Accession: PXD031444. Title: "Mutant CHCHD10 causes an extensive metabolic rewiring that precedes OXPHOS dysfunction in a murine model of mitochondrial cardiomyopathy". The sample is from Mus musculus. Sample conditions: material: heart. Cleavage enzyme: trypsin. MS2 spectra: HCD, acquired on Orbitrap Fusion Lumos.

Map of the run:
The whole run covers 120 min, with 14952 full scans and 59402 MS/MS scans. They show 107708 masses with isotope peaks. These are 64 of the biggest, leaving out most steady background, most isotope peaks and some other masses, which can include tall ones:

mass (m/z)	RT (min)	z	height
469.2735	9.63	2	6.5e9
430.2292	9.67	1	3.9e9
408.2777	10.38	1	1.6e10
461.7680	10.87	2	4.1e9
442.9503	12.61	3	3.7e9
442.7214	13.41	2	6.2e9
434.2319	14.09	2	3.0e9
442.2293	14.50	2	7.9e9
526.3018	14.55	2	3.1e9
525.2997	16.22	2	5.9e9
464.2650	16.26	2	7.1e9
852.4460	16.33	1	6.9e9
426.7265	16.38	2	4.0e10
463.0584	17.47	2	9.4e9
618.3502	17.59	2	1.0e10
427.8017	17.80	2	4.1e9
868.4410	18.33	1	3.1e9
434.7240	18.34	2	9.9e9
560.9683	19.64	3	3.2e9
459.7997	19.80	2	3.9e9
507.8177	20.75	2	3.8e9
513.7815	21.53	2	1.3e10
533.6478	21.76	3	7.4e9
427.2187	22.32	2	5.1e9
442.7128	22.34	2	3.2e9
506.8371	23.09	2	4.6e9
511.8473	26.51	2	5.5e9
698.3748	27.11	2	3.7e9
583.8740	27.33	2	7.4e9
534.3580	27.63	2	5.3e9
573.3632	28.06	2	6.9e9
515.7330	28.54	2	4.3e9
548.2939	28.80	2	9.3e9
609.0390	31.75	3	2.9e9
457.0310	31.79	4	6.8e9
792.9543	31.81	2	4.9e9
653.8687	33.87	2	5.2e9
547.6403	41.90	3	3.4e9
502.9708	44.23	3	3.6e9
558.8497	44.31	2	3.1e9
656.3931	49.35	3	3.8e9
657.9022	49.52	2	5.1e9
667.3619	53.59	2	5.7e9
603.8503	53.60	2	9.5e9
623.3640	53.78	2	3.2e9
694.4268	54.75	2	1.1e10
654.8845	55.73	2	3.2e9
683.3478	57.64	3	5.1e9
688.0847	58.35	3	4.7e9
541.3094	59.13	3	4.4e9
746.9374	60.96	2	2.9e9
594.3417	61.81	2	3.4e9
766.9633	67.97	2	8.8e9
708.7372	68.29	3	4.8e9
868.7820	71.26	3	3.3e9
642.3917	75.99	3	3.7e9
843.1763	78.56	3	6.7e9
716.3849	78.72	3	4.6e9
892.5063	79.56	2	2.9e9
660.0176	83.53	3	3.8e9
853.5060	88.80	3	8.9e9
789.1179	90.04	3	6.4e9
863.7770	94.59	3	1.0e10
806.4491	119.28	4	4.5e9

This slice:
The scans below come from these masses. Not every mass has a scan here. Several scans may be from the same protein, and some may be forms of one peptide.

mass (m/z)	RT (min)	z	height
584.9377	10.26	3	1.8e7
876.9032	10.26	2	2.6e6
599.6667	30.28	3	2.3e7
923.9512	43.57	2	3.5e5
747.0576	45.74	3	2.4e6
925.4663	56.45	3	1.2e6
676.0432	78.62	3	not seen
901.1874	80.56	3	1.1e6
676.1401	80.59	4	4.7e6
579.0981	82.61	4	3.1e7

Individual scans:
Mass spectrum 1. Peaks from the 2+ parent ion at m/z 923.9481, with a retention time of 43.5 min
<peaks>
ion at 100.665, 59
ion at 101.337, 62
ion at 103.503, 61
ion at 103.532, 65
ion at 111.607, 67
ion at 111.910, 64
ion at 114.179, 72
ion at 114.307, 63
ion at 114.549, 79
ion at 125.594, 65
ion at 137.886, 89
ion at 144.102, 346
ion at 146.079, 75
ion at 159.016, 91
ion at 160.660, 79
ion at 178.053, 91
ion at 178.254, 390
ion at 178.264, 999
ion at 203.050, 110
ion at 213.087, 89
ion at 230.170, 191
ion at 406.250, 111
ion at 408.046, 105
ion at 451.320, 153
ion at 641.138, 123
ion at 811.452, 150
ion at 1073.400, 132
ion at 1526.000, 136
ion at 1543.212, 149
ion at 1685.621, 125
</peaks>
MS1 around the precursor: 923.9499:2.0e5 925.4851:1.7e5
Peak identities: -
Candidate: no peptide assigned

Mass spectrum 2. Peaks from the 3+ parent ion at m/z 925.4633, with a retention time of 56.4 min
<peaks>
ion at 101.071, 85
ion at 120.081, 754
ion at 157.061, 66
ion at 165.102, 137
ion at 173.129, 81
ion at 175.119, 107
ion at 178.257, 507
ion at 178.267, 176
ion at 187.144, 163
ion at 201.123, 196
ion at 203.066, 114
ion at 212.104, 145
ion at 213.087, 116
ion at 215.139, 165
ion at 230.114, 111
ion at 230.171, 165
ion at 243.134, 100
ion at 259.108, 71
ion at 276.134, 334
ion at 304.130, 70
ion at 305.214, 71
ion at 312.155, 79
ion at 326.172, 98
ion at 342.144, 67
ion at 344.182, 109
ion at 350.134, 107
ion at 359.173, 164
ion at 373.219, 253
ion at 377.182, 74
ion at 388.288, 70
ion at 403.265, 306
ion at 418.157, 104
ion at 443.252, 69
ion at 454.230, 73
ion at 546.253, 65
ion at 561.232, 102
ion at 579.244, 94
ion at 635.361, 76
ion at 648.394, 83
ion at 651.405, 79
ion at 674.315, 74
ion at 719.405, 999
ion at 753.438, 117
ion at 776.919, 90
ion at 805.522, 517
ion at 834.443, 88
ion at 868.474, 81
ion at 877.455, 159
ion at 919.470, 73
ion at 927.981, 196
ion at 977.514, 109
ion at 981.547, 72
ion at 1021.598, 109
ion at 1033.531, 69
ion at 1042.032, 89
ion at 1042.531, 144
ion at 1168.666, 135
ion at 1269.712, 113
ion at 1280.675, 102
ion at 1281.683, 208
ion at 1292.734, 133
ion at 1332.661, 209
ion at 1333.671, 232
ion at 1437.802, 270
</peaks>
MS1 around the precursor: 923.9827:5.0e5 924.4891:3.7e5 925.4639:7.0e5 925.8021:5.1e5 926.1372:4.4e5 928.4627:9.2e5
Peak identities:
175.119 → y(1) +R
373.219 → y(3) +PT
805.522 → y(4) +K[+304.2071]
403.265 → y(4)++
1021.598 → y(6) +TD
1168.666 → y(7) +F
1269.712 → y(8) +T
635.361 → y(8)++
1437.802 → y(10) +PA
719.405 → y(10)++
776.919 → y(11)++ +D
877.455 → y(13)++ +SN
927.981 → y(14)++ +T
977.514 → y(15)++ +V
1042.032 → y(16)++ +E
203.066 → b(2) +SD
350.134 → b(3) +F
579.244 → b(5) +QT
1033.531 → y(16)-NH3++
561.232 → b(5)-H2O
674.315 → b(6)-H2O
919.470 → precursor-H2O+++
173.129 → internal-VT-CO
187.144 → internal-TL-CO
201.123 → internal-VT
212.104 → internal-QT-H2O
213.087 → internal-DP
215.139 → internal-TL
230.114 → internal-QT
243.134 → internal-LE
276.134 → internal-FQ
326.172 → internal-TLE-H2O
344.182 → internal-TLE
359.173 → internal-FQT-H2O
377.182 → internal-FQT
418.157 → internal-TSND
443.252 → internal-TLEV
101.071 → imm(Q)
120.081 → imm(F)
305.214 → whole tag
1042.531 → y(16)++ iso1
Candidate: SDFQTLEVTSNDPATFTDK[+304.2071]PTR
Posterior probability: 0.99
From: Platelet endothelial cell adhesion molecule (Pecam1, Q08481)

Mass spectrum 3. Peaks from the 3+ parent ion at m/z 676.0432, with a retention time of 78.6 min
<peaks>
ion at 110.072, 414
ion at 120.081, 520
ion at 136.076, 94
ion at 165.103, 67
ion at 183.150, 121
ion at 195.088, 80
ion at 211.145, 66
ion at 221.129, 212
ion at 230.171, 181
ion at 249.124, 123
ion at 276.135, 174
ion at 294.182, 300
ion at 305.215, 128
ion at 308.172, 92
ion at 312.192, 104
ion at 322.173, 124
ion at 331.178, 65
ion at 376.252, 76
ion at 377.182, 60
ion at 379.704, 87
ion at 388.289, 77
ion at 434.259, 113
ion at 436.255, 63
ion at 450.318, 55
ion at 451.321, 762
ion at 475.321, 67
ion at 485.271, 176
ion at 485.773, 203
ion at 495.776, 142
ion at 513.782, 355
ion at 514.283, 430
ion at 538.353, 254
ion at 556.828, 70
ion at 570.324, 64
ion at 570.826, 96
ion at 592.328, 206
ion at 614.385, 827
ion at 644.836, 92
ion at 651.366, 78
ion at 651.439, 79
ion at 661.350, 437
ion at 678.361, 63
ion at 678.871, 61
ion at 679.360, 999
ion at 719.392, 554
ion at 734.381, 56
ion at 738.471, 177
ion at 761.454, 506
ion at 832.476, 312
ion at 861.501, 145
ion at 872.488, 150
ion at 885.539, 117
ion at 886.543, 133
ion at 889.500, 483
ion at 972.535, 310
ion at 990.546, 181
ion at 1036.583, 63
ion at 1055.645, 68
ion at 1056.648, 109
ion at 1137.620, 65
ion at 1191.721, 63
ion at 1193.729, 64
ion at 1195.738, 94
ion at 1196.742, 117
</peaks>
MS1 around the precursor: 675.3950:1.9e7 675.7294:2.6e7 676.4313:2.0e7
Peak identities:
451.321 → y(1) +K[+304.2071]
614.385 → y(2) +Y
761.454 → y(3) +F
1036.583 → y(5) +FQ
434.259 → b(1) +[+304.2071]-E
592.328 → b(3) +GT
679.360 → b(4) +S
889.500 → b(6) +PI
990.546 → b(7) +T
1137.620 → b(8) +F
872.488 → y(4)-NH3
661.350 → b(4)-H2O
972.535 → b(7)-H2O
651.366 → a(4)
861.501 → a(6)
183.150 → internal-PI-CO
211.145 → internal-PI
221.129 → internal-TF-CO
249.124 → internal-TF
276.135 → internal-FQ
294.182 → internal-PIT-H2O
312.192 → internal-PIT
377.182 → internal-TFQ
120.081 → imm(F)
136.076 → imm(Y)
305.215 → whole tag
Candidate: [+304.2071]-EGTSPITFQFYK[+304.2071]
Posterior probability: 0.99
From: Platelet endothelial cell adhesion molecule (Pecam1, Q08481)
Apparently also in the isolation window: [+304.2071]-AVEDIHGLFSLSK[+304.2071], charge 3, m/z 675.40; its peaks: b(2) 475.321, y(2) 538.353, y(3) 651.439, b(4) 719.392, y(4) 738.471, b(5) 832.476, y(5) 885.539, y(7) 1055.645

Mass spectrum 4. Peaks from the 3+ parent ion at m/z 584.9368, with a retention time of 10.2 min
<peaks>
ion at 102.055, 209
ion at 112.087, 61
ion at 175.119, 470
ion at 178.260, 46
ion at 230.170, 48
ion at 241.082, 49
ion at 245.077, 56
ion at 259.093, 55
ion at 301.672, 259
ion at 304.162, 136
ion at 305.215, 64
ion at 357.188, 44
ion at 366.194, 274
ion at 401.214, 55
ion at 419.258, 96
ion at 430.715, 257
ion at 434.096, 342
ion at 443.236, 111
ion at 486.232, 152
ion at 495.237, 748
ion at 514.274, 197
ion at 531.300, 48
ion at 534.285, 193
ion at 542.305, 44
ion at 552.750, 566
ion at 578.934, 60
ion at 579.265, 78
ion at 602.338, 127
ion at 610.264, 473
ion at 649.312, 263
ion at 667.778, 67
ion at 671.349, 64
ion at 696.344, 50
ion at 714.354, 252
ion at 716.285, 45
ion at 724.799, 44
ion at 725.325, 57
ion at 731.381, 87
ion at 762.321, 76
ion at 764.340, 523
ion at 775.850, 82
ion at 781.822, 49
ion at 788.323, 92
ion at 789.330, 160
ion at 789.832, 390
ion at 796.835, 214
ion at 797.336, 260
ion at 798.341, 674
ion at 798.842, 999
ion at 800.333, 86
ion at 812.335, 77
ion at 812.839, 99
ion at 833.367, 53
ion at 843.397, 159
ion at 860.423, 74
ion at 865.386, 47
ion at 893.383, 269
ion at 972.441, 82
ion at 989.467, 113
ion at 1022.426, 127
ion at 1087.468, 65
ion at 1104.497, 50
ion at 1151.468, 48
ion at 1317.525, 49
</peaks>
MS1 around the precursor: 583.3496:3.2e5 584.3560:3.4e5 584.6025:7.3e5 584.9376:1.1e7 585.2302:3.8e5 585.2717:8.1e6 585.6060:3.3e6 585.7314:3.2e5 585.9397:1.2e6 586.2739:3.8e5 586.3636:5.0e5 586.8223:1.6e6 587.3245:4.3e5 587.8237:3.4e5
Peak identities:
175.119 → y(1) +R
304.162 → y(2) +E
531.300 → y(4) +AR
602.338 → y(5) +A
301.672 → y(5)++
731.381 → y(6) +E
366.194 → y(6)++
860.423 → y(7) +E
430.715 → y(7)++
989.467 → y(8) +E
495.237 → y(8)++
1104.497 → y(9) +D
552.750 → y(9)++
610.264 → y(10)++ +D
667.778 → y(11)++ +D
419.258 → b(1) +[+304.2071]-N
534.285 → b(2) +D
649.312 → b(3) +D
764.340 → b(4) +D
893.383 → b(5) +E
1022.426 → b(6) +E
1151.468 → b(7) +E
725.325 → b(10)++ +AAR
443.236 → y(3)-NH3
514.274 → y(4)-NH3
714.354 → y(6)-NH3
357.188 → y(6)-H2O++
843.397 → y(7)-NH3
972.441 → y(8)-NH3
486.232 → y(8)-H2O++
1087.468 → y(9)-NH3
1317.525 → y(11)-NH3
865.386 → a(5)
578.934 → precursor-H2O+++
579.265 → precursor-NH3+++
241.082 → internal-EE-H2O
245.077 → internal-DE
259.093 → internal-EE
102.055 → imm(E)
112.087 → imm(R-NH3)
305.215 → whole tag
Candidate: [+304.2071]-NDDDEEEAARER
Posterior probability: 0.99
From: Caldesmon 1 (Cald1, E9QA15)

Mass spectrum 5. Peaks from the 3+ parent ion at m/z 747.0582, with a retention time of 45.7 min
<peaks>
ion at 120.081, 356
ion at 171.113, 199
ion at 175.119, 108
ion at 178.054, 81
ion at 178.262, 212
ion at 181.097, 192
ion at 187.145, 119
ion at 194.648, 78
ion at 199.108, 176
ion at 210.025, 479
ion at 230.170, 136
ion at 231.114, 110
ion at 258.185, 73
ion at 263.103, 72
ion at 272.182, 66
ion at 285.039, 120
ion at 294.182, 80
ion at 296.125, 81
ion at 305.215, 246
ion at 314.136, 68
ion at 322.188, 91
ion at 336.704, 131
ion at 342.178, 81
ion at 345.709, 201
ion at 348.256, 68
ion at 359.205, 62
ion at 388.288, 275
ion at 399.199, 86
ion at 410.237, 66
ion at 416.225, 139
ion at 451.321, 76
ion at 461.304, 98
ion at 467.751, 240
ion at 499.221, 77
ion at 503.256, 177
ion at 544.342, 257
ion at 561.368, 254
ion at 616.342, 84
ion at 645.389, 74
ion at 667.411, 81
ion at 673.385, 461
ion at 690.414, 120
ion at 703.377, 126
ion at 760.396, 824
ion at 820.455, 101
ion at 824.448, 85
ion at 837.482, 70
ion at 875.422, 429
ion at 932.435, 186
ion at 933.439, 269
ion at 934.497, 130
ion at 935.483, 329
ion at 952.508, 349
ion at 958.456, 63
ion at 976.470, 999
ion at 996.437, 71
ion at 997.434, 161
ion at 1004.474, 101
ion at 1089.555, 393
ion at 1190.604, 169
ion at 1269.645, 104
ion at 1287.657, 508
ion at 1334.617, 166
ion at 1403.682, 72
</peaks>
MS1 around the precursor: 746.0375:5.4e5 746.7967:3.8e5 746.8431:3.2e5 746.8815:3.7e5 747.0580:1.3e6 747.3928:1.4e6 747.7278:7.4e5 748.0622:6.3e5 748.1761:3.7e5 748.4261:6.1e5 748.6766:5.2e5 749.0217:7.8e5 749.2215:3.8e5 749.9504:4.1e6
Peak identities:
175.119 → y(1) +R
359.205 → y(3) +PS
416.225 → y(4) +G
503.256 → y(5) +S
616.342 → y(6) +L
703.377 → y(7) +S
760.396 → y(8) +G
875.422 → y(9) +D
976.470 → y(10) +T
1089.555 → y(11) +I
1190.604 → y(12) +T
1287.657 → y(13) +P
561.368 → b(2) +QK[+304.2071]
690.414 → b(3) +E
345.709 → b(3)++
837.482 → b(4) +F
952.508 → b(5) +D
342.178 → y(3)-NH3
399.199 → y(4)-NH3
958.456 → y(10)-H2O
1269.645 → y(13)-H2O
544.342 → b(2)-NH3
272.182 → b(2)-H2O++
673.385 → b(3)-NH3
336.704 → b(3)-H2O++
820.455 → b(4)-NH3
410.237 → b(4)-H2O++
934.497 → b(5)-H2O
935.483 → b(5)-NH3
467.751 → b(5)-H2O++
171.113 → internal-PT-CO
181.097 → internal-PT-H2O
199.108 → internal-PT
263.103 → internal-FD
296.125 → internal-DPT-H2O
314.136 → internal-DPT
824.448 → internal-K[+304.2071]EFD
120.081 → imm(F)
305.215 → whole tag
Candidate: QK[+304.2071]EFDPTITDGSLSGPSR
Posterior probability: 0.99
From: Caldesmon 1 (Cald1, E9QA15)

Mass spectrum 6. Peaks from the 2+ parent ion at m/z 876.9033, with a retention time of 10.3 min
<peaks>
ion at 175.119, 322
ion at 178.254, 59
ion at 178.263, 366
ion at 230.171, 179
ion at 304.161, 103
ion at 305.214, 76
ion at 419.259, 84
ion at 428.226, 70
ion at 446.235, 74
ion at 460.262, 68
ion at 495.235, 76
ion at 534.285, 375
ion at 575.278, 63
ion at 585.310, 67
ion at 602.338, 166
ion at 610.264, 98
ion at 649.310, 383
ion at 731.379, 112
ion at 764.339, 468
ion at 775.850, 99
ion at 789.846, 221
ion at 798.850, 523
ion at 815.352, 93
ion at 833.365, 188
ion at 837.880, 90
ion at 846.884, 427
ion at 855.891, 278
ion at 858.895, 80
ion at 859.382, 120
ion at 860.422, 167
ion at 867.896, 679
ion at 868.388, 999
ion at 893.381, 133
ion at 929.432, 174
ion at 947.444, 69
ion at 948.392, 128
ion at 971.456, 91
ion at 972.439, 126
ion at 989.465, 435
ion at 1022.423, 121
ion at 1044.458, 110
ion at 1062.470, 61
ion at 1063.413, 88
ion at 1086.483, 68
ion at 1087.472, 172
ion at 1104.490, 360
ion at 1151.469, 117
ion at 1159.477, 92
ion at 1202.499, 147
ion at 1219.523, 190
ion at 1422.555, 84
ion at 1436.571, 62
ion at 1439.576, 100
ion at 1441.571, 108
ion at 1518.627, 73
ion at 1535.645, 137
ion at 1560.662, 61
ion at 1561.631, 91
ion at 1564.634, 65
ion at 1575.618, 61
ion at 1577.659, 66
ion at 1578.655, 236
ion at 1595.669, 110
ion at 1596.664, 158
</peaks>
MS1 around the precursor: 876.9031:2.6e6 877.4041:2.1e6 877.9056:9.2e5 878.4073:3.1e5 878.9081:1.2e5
The same neutral mass as scan 4, at another charge and at about the same time. Recurring here: that scan's y(2), y(5), y(6), y(7), y(8), y(8)++, y(9) and y(10)++.
Peak identities:
175.119 → y(1) +R
304.161 → y(2) +E
460.262 → y(3) +R
602.338 → y(5) +AA
731.379 → y(6) +E
860.422 → y(7) +E
989.465 → y(8) +E
495.235 → y(8)++
1104.490 → y(9) +D
1219.523 → y(10) +D
610.264 → y(10)++
419.259 → b(1) +[+304.2071]-N
534.285 → b(2) +D
649.310 → b(3) +D
764.339 → b(4) +D
893.381 → b(5) +E
1022.423 → b(6) +E
1151.469 → b(7) +E
789.846 → b(11)++
585.310 → y(5)-NH3
971.456 → y(8)-H2O
972.439 → y(8)-NH3
1086.483 → y(9)-H2O
1087.472 → y(9)-NH3
1202.499 → y(10)-NH3
1560.662 → b(11)-H2O
867.896 → precursor-H2O++
868.388 → precursor-NH3++
428.226 → internal-EAAR
305.214 → whole tag
Candidate: [+304.2071]-NDDDEEEAARER
Posterior probability: 0.99
From: Caldesmon 1 (Cald1, E9QA15)

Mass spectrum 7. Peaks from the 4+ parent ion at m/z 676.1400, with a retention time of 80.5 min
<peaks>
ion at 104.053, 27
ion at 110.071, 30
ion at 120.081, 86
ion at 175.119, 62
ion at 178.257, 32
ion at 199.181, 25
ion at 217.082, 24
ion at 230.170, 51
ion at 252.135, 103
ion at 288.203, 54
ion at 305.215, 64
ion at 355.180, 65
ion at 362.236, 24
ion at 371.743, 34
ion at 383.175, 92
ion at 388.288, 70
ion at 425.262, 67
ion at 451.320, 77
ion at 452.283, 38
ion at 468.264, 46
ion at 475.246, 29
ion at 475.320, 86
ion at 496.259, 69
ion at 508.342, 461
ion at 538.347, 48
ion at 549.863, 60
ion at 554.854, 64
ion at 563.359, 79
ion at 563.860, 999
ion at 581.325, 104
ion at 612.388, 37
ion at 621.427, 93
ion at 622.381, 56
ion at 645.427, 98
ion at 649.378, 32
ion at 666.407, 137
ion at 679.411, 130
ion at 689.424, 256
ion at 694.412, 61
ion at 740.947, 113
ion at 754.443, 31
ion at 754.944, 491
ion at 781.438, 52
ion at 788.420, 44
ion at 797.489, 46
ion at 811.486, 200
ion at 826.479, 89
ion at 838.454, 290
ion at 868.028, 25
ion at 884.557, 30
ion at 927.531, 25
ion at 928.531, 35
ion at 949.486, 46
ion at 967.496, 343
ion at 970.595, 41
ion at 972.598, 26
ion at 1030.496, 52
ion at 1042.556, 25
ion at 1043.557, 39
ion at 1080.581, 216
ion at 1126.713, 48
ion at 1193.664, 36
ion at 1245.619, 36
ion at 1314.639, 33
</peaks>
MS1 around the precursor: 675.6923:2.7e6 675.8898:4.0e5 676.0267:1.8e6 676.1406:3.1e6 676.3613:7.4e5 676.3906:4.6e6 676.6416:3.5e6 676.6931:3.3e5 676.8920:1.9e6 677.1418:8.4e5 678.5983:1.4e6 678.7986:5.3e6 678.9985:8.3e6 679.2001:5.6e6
Peak identities:
175.119 → y(1) +R
288.203 → y(2) +I
425.262 → y(3) +H
538.347 → y(4) +L
666.407 → y(5) +Q
781.438 → y(6) +D
838.454 → y(7) +G
967.496 → y(8) +E
1080.581 → y(9) +I
1193.664 → y(10) +I
788.420 → y(14)++
452.283 → b(1) +[+304.2071]-F
581.325 → b(2) +E
694.412 → b(3) +I
1126.713 → b(4) +K[+304.2071]
563.860 → b(4)++
612.388 → b(5)++ +P
689.424 → b(7)++ +PG
754.944 → b(8)++ +M
811.486 → b(9)++ +I
868.028 → b(10)++ +I
649.378 → y(5)-NH3
949.486 → y(8)-H2O
475.246 → y(8)-H2O++
554.854 → b(4)-H2O++
252.135 → internal-PPG
383.175 → internal-PPGM
496.259 → internal-PPGMI
104.053 → imm(M)
110.071 → imm(H)
120.081 → imm(F)
305.215 → whole tag
Candidate: [+304.2071]-FEIK[+304.2071]PPGMIIEGDQLHIR
Posterior probability: 0.99
From: Platelet endothelial cell adhesion molecule (Pecam1, Q08481)
Apparently also in the isolation window: [+304.2071]-GIFGFTDSDC[+57.0215]IGK[+304.2071], charge 3, m/z 675.69; its peaks: y(1) 451.320, b(2) 475.320, y(2) 508.342, y(3) 621.427, b(4) 679.411, b(5) 826.479, b(6) 927.531, b(7) 1042.556

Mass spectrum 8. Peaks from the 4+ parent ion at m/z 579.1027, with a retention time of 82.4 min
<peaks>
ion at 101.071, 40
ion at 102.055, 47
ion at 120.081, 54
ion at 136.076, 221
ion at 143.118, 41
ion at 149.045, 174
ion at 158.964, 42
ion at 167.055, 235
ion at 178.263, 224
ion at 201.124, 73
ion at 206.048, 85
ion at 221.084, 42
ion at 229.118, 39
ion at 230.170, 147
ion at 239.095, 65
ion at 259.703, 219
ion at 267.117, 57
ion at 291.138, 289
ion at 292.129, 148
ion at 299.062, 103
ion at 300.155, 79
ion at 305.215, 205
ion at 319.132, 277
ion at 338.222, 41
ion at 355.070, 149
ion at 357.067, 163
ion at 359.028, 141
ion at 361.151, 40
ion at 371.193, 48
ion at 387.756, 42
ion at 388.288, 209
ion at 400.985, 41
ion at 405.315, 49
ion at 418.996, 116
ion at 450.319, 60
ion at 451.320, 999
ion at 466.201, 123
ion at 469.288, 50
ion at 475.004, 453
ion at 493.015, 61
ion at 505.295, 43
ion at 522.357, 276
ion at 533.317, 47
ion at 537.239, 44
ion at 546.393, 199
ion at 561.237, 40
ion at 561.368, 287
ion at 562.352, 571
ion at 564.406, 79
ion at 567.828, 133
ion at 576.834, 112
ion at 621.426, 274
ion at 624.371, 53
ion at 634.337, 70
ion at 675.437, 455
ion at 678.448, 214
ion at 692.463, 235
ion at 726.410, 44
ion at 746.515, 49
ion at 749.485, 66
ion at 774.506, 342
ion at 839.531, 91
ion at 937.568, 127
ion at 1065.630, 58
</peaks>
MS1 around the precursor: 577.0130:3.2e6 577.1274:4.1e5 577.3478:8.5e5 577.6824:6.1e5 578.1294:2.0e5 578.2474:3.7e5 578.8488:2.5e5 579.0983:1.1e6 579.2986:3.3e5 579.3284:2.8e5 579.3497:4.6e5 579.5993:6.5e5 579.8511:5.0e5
Peak identities: -
Candidate: no reliable match

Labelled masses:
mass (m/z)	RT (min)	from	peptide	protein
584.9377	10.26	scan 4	[+304.2071]-NDDDEEEAARER	Cald1
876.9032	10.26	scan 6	[+304.2071]-NDDDEEEAARER	Cald1
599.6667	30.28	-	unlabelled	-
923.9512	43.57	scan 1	unlabelled	-
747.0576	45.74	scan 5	QK[+304.2071]EFDPTITDGSLSGPSR	Cald1
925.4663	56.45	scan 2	SDFQTLEVTSNDPATFTDK[+304.2071]PTR	Pecam1
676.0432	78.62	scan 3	[+304.2071]-EGTSPITFQFYK[+304.2071]	Pecam1
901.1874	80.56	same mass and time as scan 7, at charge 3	[+304.2071]-FEIK[+304.2071]PPGMIIEGDQLHIR	Pecam1
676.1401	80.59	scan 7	[+304.2071]-FEIK[+304.2071]PPGMIIEGDQLHIR	Pecam1
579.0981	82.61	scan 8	unlabelled	-

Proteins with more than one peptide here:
- Scans 2, 3 and 7: 3 peptides of Platelet endothelial cell adhesion molecule (Pecam1, Q08481). These scans cover residues 227-244, 438-459 and 516-527 of its 727 residues.
- Scans 4, 5 and 6: 2 peptides of Caldesmon 1 (Cald1, E9QA15). These scans cover residues 30-41 and 118-135 of its 768 residues.